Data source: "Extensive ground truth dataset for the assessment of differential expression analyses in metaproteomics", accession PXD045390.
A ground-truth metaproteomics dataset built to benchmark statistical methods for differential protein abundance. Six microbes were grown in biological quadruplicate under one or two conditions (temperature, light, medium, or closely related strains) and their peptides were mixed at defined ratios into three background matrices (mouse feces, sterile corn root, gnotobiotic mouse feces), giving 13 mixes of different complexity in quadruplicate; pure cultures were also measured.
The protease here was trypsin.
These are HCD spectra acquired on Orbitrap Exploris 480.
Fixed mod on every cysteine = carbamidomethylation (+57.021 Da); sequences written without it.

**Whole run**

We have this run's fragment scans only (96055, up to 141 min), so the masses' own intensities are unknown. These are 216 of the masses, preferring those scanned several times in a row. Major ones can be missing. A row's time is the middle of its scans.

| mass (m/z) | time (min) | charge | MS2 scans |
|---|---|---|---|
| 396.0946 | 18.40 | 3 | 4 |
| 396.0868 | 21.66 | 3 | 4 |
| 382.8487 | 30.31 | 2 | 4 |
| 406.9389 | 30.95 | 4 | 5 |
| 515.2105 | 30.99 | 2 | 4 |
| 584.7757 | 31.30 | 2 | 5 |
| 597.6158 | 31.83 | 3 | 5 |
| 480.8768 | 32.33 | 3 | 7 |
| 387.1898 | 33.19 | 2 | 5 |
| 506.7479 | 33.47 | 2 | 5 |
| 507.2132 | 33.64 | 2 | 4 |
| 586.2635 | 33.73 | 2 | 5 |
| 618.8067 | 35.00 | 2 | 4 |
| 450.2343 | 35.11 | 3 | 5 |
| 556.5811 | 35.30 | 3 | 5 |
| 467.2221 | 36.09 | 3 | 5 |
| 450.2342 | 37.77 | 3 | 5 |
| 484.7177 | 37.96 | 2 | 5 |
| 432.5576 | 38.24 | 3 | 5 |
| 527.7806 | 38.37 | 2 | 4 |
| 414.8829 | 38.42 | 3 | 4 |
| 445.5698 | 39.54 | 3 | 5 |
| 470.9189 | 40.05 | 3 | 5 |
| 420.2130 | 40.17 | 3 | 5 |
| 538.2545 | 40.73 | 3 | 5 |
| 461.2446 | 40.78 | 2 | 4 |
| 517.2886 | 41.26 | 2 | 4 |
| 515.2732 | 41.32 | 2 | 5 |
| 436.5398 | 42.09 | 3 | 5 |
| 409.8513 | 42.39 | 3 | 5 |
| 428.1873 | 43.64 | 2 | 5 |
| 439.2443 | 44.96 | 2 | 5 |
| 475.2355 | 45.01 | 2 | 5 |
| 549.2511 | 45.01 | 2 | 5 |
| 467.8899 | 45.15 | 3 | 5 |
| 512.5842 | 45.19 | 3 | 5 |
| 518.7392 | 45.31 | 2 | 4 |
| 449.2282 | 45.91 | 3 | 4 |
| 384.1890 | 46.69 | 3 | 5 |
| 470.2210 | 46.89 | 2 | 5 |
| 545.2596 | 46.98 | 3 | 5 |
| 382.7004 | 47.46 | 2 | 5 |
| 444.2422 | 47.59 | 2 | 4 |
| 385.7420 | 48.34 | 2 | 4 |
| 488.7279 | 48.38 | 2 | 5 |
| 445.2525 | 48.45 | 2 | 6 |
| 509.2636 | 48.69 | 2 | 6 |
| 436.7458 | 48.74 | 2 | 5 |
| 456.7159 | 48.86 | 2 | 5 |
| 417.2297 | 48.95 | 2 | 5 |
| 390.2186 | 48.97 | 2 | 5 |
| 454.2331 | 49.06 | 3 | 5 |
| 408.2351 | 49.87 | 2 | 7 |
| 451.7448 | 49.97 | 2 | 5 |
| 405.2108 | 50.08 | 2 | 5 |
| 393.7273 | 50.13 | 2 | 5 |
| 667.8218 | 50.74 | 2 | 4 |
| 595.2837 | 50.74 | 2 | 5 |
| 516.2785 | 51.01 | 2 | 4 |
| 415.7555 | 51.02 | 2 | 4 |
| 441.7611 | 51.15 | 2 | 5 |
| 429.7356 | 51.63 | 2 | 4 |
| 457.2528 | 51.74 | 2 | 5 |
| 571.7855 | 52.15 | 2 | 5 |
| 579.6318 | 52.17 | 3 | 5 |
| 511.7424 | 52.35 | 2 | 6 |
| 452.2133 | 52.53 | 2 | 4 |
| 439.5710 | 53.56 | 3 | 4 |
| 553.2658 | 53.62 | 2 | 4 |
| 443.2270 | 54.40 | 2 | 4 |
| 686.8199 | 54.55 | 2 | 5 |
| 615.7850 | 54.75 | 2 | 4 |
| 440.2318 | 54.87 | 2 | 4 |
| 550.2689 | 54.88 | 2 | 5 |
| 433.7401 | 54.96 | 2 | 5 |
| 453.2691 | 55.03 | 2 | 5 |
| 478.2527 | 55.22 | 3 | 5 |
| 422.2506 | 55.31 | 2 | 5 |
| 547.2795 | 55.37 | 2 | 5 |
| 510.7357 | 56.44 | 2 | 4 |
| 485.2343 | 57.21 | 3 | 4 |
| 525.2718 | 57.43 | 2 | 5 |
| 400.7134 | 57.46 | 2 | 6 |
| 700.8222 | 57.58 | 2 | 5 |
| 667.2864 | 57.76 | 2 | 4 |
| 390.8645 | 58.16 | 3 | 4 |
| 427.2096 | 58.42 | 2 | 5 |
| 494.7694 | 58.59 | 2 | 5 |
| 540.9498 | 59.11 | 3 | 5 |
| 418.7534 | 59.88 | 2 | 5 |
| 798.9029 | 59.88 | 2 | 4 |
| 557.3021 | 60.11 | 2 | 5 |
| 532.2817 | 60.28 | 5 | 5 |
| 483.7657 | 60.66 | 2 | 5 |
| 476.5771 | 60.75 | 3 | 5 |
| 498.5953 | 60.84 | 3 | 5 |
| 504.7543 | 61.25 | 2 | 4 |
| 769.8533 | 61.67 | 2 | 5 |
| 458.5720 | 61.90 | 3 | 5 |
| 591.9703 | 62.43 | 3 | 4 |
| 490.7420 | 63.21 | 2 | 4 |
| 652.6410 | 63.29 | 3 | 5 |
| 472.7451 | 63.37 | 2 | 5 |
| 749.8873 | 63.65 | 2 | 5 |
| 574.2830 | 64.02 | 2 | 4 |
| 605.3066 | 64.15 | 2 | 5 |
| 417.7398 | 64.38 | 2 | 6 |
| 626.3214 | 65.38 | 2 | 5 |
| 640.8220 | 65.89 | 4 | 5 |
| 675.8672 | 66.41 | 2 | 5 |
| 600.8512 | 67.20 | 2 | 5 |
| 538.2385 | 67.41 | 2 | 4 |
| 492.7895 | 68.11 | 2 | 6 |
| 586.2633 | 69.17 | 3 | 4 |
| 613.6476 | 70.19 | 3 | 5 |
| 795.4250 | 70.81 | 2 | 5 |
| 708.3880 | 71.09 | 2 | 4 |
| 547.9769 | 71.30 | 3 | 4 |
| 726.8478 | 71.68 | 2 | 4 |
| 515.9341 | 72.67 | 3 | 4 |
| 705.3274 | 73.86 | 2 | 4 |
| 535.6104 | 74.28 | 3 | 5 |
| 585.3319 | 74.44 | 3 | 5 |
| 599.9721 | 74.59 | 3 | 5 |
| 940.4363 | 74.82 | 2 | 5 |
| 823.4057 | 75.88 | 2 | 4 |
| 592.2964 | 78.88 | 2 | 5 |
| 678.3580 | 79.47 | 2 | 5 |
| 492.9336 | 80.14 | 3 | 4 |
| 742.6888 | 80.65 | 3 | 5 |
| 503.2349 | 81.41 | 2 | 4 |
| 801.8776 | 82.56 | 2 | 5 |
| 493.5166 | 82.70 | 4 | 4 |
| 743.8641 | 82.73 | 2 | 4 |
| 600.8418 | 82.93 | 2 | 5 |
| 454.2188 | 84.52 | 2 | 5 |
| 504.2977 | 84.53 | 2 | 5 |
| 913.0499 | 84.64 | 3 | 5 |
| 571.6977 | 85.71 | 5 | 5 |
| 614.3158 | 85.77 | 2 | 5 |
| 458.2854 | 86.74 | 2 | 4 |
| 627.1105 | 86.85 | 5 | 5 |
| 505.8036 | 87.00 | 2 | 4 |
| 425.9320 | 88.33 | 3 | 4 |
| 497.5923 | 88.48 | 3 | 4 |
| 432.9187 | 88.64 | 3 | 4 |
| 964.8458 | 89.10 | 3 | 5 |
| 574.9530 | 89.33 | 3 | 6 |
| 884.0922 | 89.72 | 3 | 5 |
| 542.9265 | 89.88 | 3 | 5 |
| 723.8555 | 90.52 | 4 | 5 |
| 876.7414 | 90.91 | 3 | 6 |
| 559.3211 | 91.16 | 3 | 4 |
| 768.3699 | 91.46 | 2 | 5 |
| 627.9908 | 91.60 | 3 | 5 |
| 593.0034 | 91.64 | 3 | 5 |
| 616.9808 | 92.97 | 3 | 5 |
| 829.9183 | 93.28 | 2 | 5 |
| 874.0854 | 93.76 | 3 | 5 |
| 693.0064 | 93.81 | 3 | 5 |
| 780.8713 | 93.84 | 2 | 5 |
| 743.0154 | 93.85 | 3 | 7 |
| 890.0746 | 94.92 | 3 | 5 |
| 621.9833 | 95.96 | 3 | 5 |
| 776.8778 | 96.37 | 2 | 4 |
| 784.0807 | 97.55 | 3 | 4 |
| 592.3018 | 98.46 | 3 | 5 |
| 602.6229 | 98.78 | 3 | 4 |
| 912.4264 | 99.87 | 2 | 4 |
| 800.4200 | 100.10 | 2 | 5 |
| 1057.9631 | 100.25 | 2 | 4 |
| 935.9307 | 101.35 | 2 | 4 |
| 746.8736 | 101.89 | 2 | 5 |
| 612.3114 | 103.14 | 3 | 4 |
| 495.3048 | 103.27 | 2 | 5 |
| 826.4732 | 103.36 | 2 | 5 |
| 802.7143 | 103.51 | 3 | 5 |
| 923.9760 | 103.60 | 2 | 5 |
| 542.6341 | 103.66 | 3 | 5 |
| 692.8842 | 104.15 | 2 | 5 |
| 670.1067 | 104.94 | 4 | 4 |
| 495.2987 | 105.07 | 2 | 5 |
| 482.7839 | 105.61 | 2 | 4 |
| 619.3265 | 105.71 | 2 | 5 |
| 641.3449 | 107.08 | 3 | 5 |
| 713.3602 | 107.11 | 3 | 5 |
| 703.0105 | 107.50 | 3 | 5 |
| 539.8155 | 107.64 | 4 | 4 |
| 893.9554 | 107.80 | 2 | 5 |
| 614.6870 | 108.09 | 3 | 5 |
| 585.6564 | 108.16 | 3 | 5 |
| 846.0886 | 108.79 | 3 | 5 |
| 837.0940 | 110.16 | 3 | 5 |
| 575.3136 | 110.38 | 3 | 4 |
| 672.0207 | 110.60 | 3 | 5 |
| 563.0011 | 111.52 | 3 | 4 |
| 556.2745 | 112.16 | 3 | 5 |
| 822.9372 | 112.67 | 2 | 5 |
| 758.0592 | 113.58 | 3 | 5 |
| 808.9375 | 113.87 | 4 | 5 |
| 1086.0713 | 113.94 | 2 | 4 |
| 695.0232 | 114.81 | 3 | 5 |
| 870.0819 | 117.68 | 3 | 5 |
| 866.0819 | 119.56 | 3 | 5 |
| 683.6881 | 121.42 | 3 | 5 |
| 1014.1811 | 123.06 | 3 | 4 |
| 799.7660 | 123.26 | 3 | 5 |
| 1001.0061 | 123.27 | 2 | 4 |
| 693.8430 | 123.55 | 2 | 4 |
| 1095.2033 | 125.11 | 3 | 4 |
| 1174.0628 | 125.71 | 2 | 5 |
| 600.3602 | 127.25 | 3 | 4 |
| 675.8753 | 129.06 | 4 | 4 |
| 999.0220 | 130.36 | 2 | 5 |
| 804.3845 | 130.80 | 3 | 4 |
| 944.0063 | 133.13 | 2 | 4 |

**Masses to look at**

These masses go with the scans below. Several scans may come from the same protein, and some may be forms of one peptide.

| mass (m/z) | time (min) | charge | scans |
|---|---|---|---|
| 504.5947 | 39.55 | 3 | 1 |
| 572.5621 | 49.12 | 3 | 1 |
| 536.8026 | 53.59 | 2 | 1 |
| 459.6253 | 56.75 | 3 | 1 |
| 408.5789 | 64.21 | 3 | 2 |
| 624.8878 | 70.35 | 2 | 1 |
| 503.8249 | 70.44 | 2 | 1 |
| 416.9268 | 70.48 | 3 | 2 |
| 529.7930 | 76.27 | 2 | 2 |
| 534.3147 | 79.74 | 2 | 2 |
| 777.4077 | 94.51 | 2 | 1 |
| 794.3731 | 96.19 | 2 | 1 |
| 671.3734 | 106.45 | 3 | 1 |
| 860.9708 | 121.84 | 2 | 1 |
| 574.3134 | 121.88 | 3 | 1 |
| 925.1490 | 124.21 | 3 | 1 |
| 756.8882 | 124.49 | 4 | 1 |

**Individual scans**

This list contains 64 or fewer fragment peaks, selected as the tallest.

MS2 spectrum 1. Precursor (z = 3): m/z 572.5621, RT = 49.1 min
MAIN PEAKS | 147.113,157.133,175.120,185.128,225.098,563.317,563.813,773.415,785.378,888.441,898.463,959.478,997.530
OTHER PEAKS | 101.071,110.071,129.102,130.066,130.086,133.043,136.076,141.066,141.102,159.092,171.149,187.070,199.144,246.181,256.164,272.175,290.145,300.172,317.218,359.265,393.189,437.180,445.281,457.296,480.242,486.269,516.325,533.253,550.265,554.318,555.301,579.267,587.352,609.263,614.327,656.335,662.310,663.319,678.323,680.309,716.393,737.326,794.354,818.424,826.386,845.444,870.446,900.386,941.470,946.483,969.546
Plausible peptides:
* CPGCHGFYGASSMER	0.90
Annotated peaks:
immonium H 110.071
a1 133.043
immonium Y 136.076
y1 175.120
y5 609.263
y6 680.309
y7 737.326
y8 900.386
Further peaks fit a co-eluting peptide: AIADGEAAQGIK (2+, m/z 572.30): y1 147.113, b2 185.128, b3 256.164, y3 317.218, y4 445.281, y6 587.352, y7 716.393, y8 773.415, y9 888.441, y10 959.478

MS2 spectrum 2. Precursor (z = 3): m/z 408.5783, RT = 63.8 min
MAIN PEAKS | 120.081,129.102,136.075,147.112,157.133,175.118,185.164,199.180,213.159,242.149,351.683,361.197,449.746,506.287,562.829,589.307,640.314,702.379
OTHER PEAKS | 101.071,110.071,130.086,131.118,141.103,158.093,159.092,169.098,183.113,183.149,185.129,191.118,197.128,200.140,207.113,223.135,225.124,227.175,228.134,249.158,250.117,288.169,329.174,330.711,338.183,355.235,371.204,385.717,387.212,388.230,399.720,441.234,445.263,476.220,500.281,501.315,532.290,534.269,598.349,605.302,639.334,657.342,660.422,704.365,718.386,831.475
Plausible peptides:
* VLLQLPDNRR	0.99
Annotated peaks:
immonium Q 101.071
y1-NH3 158.093
y1 175.118
a2 185.164
b2 213.159
y3(2+) 223.135
y5(2+) 329.174
internal LLQ 355.235
y6(2+) 385.717
y7-NH3(2+) 441.234
y3 445.263
y7(2+) 449.746
y8(2+) 506.287
y9(2+) 562.829
y5-H2O 639.334
y5-NH3 640.314
y5 657.342

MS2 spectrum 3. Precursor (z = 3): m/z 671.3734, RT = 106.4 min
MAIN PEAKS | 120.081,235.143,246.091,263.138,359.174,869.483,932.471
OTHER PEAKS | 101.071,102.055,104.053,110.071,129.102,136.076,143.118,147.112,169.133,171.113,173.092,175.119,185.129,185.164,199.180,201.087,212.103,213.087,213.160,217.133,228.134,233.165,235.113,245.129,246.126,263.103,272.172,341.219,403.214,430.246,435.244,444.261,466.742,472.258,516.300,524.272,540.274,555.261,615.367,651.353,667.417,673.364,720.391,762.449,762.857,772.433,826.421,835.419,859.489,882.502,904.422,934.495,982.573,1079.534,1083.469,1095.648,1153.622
Plausible peptides:
* KTPVLAGVNGTDPFVLMPR	0.90
Annotated peaks:
immonium M 104.053
immonium F 120.081
y1 175.119
y2 272.172
y3 403.214
y7(2+) 430.246
y4 516.300
y5 615.367
b7 667.417
y7 859.489
b12 1153.622
Further peaks fit a co-eluting peptide: MNLLPVAEALNR (2+, m/z 670.87): b2 246.091, b3 359.174, b4 472.258, y6 673.364, y7 772.433, y8 869.483, y9 982.573, y10 1095.648

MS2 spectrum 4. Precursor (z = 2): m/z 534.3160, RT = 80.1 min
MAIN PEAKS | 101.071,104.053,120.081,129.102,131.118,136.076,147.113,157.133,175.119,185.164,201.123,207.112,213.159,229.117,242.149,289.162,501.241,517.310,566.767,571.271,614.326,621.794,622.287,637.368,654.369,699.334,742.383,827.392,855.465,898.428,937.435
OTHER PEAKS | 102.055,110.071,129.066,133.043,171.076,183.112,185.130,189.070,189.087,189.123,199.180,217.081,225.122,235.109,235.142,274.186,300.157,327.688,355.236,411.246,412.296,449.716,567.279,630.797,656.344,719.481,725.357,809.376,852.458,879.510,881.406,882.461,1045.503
Against scan 2, the neutral mass is about 156.10 Da lighter. The peaks in common include that scan's b2 and y1. Shifted by that mass: scan 2's y3 to 289.162 (y2 here), y5 to 501.241 (y4 here).
Plausible peptides:
* VLLQLPDNR	0.99
Annotated peaks:
immonium Q 101.071
y1 175.119
a2 185.164
b2 213.159
y2 289.162
internal LLQ 355.236
y4 501.241
y5 614.326
y6-NH3 725.357
y6 742.383
y7 855.465
Further peaks fit a co-eluting peptide: DLIQSFAQQCHVR (3+, m/z 534.60): b2 229.117, y2 274.186, y3 411.246, y5 699.334, y6 827.392, y7 898.428, y8 1045.503

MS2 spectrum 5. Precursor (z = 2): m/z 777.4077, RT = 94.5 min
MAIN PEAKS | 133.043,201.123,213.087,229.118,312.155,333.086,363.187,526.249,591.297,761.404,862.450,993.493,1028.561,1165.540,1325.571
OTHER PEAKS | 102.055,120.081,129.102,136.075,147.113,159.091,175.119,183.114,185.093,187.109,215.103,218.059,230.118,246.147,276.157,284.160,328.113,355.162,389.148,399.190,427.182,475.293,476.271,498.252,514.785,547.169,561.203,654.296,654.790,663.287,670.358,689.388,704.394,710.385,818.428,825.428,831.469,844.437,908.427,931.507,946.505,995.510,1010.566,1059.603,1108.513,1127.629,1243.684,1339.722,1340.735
Plausible peptides:
* VDPDVPIEDVAGTVK	0.99
Annotated peaks:
immonium E 102.055
y1-H2O 129.102
y1 147.113
a2 187.109
b2 215.103
a3 284.160
b3 312.155
internal DPD 328.113
a4 399.190
b4 427.182
y5 475.293
a5 498.252
y10(2+) 514.785
b5 526.249
y13(2+) 670.358
y7 689.388
y8 818.428
y9 931.507
y10 1028.561
y11 1127.629
y13 1339.722
y13 13C 1340.735
Further peaks fit a co-eluting peptide: DLCGDMTGIDISEK (2+, m/z 777.34): b2 229.118, y2 276.157, y3 363.187, b3 389.148, y4 476.271, y5 591.297, y7 761.404, y8 862.450, y9 993.493, y10 1108.513, y11 1165.540, y12 1325.571

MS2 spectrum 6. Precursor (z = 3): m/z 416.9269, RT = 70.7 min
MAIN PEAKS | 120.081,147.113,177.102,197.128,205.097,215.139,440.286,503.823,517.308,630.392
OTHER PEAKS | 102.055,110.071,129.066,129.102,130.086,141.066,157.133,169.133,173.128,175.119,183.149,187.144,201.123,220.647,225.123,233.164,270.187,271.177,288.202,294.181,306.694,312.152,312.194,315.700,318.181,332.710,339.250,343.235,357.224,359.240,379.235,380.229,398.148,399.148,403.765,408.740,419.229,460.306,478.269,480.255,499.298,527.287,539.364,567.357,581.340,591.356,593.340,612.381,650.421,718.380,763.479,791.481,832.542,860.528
Plausible peptides:
* ELSIRPIPPVK	0.99
Annotated peaks:
a1 102.055
y1-H2O 129.102
y1-NH3 130.086
y1 147.113
a2 215.139
y4(2+) 220.647
b2-H2O 225.123
internal PPV 294.181
b3-H2O 312.152
y3 343.235
internal SIR 357.224
y7(2+) 403.765
y4 440.286
y8(2+) 460.306
y9(2+) 503.823
b5-H2O 581.340
y6 650.421
b7-H2O 791.481

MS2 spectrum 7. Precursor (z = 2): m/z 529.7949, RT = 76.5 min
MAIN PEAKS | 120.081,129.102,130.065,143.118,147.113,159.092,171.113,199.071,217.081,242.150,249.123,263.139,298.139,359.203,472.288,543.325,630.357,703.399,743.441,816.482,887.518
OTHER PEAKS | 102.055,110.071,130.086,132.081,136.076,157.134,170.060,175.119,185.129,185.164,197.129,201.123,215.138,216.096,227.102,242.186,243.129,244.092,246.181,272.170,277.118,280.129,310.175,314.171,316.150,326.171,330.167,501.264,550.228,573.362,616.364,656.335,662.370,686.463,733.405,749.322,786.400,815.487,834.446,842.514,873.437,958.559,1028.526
Plausible peptides:
* ESVLSAISPR	0.99
Annotated peaks:
a1 102.055
y1 175.119
b2-H2O 199.071
b2 217.081
y2 272.170
b3-H2O 298.139
b3 316.150
y3 359.203
y4 472.288
y5 543.325
y6 630.357
y7 743.441
y8 842.514
Further peaks fit a co-eluting peptide: VAALSAAIDVK (2+, m/z 529.32): y1 147.113, b2 171.113, b3 242.150, y2 246.181, y6 616.364, y7 703.399, y8 816.482, y9 887.518, y10 958.559

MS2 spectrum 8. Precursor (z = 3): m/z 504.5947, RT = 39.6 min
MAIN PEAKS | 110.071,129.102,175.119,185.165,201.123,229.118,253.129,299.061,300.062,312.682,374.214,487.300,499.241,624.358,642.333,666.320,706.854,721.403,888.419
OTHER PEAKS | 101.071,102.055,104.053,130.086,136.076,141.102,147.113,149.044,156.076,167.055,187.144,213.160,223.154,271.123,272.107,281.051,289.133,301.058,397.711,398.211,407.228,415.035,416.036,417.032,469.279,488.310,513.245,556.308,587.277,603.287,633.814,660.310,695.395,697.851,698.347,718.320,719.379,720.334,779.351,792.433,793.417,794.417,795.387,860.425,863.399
Plausible peptides:
* VEGDRYPAHLQAR	0.99
Annotated peaks:
immonium Q 101.071
immonium E 102.055
immonium H 110.071
immonium Y 136.076
y1 175.119
a2 201.123
b2 229.118
y5(2+) 312.682
y3 374.214
y4 487.300
b9(2+) 513.245
y9(2+) 556.308
y5 624.358
b11(2+) 633.814
y11(2+) 642.333
y6 695.395
y12-H2O(2+) 697.851
y12-NH3(2+) 698.347
y12(2+) 706.854
b6 720.334
a8 860.425
b8 888.419

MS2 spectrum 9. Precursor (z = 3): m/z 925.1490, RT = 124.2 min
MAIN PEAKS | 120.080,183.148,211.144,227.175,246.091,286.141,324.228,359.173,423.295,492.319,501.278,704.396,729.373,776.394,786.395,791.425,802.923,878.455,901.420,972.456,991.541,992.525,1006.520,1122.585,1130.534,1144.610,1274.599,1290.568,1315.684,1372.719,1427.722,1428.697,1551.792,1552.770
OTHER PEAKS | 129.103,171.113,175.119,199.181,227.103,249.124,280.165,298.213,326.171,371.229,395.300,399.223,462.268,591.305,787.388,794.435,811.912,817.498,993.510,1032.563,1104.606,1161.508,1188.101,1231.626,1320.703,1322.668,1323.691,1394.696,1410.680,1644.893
Plausible peptides:
* VADLMNELDKPQVDTLLSSLESISR	0.99
Annotated peaks:
b2 171.113
y1 175.119
b3 286.141
a4 371.229
b4 399.223
y4 462.268
y5 591.305
y6 704.396
y7 791.425
y8 878.455
y9 991.541
y18-NH3(2+) 992.525
y10 1104.606
y20(2+) 1122.585
y21(2+) 1188.101
y12 1320.703
y15 1644.893
Further peaks fit a co-eluting peptide: NMITGAAQMDGAILVCSAADGPMPQTR (3+, m/z 926.10): b2 246.091, b3 359.173, y4 501.278, y6 729.373, y7 786.395, y8 901.420, y9 972.456, b12 1161.508

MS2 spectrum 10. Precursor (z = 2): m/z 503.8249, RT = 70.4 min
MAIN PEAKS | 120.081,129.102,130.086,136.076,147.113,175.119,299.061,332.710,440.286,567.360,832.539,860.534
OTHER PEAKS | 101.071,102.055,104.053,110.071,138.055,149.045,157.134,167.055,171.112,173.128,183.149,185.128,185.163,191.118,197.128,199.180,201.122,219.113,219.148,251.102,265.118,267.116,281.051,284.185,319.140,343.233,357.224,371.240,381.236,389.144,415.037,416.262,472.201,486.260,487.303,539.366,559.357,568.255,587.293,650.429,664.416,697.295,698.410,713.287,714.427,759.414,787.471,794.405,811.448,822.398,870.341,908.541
Compared with scan 6, this peptide measures about 242.12 Da lighter. The peaks in common include scan 6's y1, y3, y4 and y6.
Plausible peptides:
* SIRPIPPVK	0.99
Annotated peaks:
y1-H2O 129.102
y1-NH3 130.086
y1 147.113
a2 173.128
internal PV 197.128
b2 201.122
b5(2+) 284.185
b6(2+) 332.710
y3 343.233
b3 357.224
b7(2+) 381.236
y4 440.286
a5 539.366
b5 567.360
y6 650.429
b6 664.416
a8 832.539
b8 860.534

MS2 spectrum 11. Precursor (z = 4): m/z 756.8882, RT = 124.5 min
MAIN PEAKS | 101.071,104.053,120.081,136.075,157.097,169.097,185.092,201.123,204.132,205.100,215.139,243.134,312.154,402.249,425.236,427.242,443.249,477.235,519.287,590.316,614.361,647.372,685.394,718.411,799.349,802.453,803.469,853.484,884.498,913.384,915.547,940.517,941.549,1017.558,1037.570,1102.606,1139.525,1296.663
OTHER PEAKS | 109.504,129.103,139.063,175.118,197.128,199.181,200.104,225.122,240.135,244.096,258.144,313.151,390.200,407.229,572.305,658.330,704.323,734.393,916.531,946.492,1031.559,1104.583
Plausible peptides:
* EISLFPMNQQAQDLLMGAPSPAAPTQLR	0.90
Annotated peaks:
immonium Q 101.071
immonium M 104.053
immonium F 120.081
internal PS-CO 157.097
internal AP 169.097
y1 175.118
internal PS 185.092
internal QA 200.104
internal IS 201.123
a2 215.139
b2-H2O 225.122
internal PAA 240.135
b2 243.134
b3-H2O 312.154
internal GAPS 313.151
b4-H2O 425.236
y8(2+) 427.242
b4 443.249
y10(2+) 519.287
b5-H2O 572.305
b5 590.316
y5 614.361
y6 685.394
y8 853.484
y9 940.517
y10 1037.570
y13 1296.663

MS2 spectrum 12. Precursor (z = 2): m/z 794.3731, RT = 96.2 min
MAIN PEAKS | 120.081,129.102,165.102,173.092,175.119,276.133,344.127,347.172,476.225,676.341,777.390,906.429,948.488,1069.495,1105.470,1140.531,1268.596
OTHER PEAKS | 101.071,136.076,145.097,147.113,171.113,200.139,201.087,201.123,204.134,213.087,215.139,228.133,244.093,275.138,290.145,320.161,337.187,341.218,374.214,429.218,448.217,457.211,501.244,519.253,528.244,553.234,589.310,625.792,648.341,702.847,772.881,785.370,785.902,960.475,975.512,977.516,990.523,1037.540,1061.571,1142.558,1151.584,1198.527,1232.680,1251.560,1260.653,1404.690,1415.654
Plausible peptides:
* TAFQAYETSIWDR	0.99
Annotated peaks:
immonium Q 101.071
immonium F 120.081
immonium Y 136.076
a2 145.097
b2 173.092
y1 175.119
internal SI 201.123
internal FQ 276.133
y2 290.145
b3 320.161
internal AFQ 347.172
b4 448.217
y3 476.225
b5-H2O 501.244
b5 519.253
y4 589.310
y10-H2O(2+) 625.792
y5 676.341
y6 777.390
precursor-H2O(2+) 785.370
y7 906.429
y8 1069.495
y9 1140.531
y10-NH3 1251.560
y10 1268.596
y11 1415.654

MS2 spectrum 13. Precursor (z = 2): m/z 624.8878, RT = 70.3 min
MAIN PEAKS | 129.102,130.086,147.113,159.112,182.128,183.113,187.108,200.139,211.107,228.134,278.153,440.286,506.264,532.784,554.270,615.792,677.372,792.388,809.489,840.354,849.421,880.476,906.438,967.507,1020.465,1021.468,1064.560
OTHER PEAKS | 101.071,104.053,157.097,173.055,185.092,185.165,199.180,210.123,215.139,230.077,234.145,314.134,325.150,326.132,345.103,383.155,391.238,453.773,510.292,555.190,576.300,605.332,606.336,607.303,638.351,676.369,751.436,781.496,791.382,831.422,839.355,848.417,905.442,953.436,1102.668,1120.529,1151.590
Relative to scan 10, this peptide measures about 242.13 Da heavier. Shared peaks include that scan's y1 and y4. Moved by the same mass, divided by the ion's charge: that scan's b5 to 809.489 (b7 here), b6(2+) to 453.773 (b8(2+) here), b8 to 1102.668 (b10 here).
Plausible peptides:
* ELSIRPIPPVK	0.90
Annotated peaks:
y1-H2O 129.102
y1-NH3 130.086
y1 147.113
a2 215.139
y4 440.286
b8(2+) 453.773
a7 781.496
b7 809.489
b10 1102.668
Further peaks fit a co-eluting peptide: QVDGGDAVDLMK (2+, m/z 624.30): b2 228.134, y2 278.153, y3 391.238, y4 506.264, y5 605.332, y6 676.369, y8 848.417, y9 905.442, y10 1020.465

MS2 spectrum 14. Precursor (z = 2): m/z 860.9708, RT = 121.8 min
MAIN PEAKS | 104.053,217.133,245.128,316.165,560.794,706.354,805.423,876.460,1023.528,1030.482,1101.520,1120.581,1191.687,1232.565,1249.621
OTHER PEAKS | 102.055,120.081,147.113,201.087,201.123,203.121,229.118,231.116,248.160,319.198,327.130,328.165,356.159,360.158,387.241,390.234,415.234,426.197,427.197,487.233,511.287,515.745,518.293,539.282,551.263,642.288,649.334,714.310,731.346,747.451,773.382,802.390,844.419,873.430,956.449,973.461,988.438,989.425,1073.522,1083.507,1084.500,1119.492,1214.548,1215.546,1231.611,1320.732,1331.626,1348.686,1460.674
Plausible peptides:
* LSEAEPTFVAQFLLR	0.90
Annotated peaks:
immonium E 102.055
immonium F 120.081
b2 201.123
y6 747.451
y10 1191.687
y11 1320.732
Further peaks fit a co-eluting peptide: LPDNVSFAEGAMVEPFAVGMQAATK (3+, m/z 860.76): y1 147.113, y2 248.160, y3 319.198, y4 390.234, y5 518.293, b5 539.282, y6 649.334, y7 706.354, b7 773.382, y8 805.423, b8 844.419, y9 876.460, b9 973.461, y10 1023.528, b10 1030.482, b11 1101.520, y11 1120.581, b12 1232.565, y12 1249.621, b13 1331.626, y13 1348.686, b14 1460.674

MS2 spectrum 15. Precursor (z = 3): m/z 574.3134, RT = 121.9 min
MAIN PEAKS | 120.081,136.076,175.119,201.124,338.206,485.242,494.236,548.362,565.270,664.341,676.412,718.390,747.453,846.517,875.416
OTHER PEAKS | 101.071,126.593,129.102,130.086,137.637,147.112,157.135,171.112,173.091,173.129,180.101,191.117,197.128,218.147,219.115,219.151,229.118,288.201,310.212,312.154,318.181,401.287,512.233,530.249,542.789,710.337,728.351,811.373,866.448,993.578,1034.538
Plausible peptides:
* LSEAEPTFVAQFLLR	0.99
Annotated peaks:
immonium Q 101.071
immonium F 120.081
internal VA 171.112
a2 173.129
y1 175.119
b2 201.124
y2 288.201
b3-H2O 312.154
internal FVA 318.181
y3 401.287
b5-H2O 512.233
b5 530.249
y4 548.362
y5 676.412
b7-H2O 710.337
b7 728.351
y6 747.453
y7 846.517
b8 875.416
y8 993.578

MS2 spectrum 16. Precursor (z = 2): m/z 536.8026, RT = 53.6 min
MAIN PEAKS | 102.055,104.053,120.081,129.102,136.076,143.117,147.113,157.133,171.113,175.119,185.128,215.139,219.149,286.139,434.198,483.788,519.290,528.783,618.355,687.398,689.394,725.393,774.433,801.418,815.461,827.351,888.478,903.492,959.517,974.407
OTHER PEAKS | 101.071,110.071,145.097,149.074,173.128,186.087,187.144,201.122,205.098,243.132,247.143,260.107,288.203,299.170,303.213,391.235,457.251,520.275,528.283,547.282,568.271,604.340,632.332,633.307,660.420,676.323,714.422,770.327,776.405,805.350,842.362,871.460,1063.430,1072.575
Plausible peptides:
* LANSGQIELK	0.99
Annotated peaks:
immonium Q 101.071
immonium E 102.055
y1-H2O 129.102
y1 147.113
a2 157.133
b2 185.128
b3 299.170
y6 687.398
y7 774.433
y8 888.478
y9 959.517

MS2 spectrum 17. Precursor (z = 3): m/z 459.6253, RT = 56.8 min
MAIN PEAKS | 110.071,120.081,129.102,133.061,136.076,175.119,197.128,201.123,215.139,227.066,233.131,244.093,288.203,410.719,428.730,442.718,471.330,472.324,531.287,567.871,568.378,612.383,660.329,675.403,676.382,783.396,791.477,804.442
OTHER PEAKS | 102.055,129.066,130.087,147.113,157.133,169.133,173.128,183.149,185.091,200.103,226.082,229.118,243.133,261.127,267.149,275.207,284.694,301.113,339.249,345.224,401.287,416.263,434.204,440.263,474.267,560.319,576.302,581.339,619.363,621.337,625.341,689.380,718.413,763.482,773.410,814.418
Relative to scan 6, this peptide measures about 128.10 Da heavier. Shared peaks include that scan's y1. Moved by the same mass, divided by the ion's charge: scan 6's y3 to 471.330 (y4 here), y4 to 568.378 (y5 here), y4(2+) to 284.694 (y5(2+) here), y9(2+) to 567.871 (y10(2+) here).
Plausible peptides:
* ELSIRPIPPVKK	0.90
Annotated peaks:
a1 102.055
y1-H2O 129.102
y1-NH3 130.087
y1 147.113
a2 215.139
b2 243.133
y2 275.207
y5(2+) 284.694
y4 471.330
y10(2+) 567.871
y5 568.378
b5-H2O 581.339
b7-H2O 791.477
Further peaks fit a co-eluting peptide: DQGM(ox)AILR (2+, m/z 460.24): y1 175.119, b2 244.093, y2 288.203, b3 301.113, y3 401.287, y4 472.324, y5 619.363, y6 676.382, y7 804.442

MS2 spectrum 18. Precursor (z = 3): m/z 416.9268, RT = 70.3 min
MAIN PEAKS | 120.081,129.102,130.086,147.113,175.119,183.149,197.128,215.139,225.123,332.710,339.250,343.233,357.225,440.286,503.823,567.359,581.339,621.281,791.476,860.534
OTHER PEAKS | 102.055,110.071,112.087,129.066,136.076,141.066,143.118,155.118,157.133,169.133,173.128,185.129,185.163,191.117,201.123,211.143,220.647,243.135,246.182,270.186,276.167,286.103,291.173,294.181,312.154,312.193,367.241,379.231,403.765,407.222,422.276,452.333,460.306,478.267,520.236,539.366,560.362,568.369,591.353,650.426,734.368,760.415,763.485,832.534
Same precursor as scan 6 and at about the same time. Recurring here: that scan's y1, y3, y4, y4(2+), y6, y7(2+), y8(2+) and y9(2+).
Plausible peptides:
* ELSIRPIPPVK	0.99
Annotated peaks:
a1 102.055
immonium R-NH3 112.087
y1-H2O 129.102
y1-NH3 130.086
y1 147.113
internal PV-CO 169.133
internal LS-CO 173.128
internal PI-CO 183.149
internal PV 197.128
internal LS 201.123
internal PI 211.143
a2 215.139
y4(2+) 220.647
b2-H2O 225.123
b2 243.135
y2 246.182
b5-H2O(2+) 291.173
internal PPV 294.181
b3-H2O 312.154
y3 343.233
internal SIR 357.225
y7(2+) 403.765
y4-H2O 422.276
y4 440.286
y8(2+) 460.306
y9(2+) 503.823
y10(2+) 560.362
b5-H2O 581.339
y6 650.426
b7-H2O 791.476

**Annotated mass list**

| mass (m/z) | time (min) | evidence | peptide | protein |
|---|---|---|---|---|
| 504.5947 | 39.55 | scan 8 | VEGDRYPAHLQAR | Aldo-keto reductase (Q1MFQ0) |
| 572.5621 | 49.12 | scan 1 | CPGCHGFYGASSMER | TIM-barrel domain-containing protein (Q1M3L8) |
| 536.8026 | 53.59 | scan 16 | LANSGQIELK | fliG |
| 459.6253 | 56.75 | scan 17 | ELSIRPIPPVKK | aspS |
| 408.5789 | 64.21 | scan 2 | VLLQLPDNRR | fliG |
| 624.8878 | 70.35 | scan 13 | ELSIRPIPPVK | aspS |
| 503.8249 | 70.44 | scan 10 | SIRPIPPVK | aspS |
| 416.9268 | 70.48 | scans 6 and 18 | ELSIRPIPPVK | aspS |
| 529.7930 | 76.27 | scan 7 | ESVLSAISPR | fliG |
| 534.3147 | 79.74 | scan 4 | VLLQLPDNR | fliG |
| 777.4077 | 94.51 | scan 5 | VDPDVPIEDVAGTVK | Aldo-keto reductase (Q1MFQ0) |
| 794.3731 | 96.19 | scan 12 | TAFQAYETSIWDR | fliG |
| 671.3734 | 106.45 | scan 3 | KTPVLAGVNGTDPFVLMPR | TIM-barrel domain-containing protein (Q1M3L8) |
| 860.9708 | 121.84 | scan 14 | LSEAEPTFVAQFLLR | fliG |
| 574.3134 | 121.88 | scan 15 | LSEAEPTFVAQFLLR | fliG |
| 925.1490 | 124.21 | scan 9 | VADLMNELDKPQVDTLLSSLESISR | fliG |
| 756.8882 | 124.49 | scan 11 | EISLFPMNQQAQDLLMGAPSPAAPTQLR | aspS |

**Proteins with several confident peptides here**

- Scans 1 and 3: 2 peptides of TIM-barrel domain-containing protein (pRL120596, Q1M3L8, Rhizobium johnstonii). These scans cover residues 87-105 and 243-257 of its 280 residues.
- Scans 2, 4, 7, 9, 12, 14, 15 and 16: 7 peptides of Flagellar motor switch protein FliG (fliG, Q1MLF9, Rhizobium johnstonii). These scans cover residues 108-135, 156-165, 209-233, 282-291 and 326-335 of its 345 residues.
- Scans 5 and 8: 2 peptides of Aldo-keto reductase (RL2735, Q1MFQ0, Rhizobium johnstonii). These scans cover residues 127-141 and 314-326 of its 329 residues.
- Scans 6, 10, 11, 13, 17 and 18: 4 peptides of Aspartate--tRNA(Asp/Asn) ligase (aspS, Q1MIW0, Rhizobium johnstonii). These scans cover residues 556-595 of its 596 residues.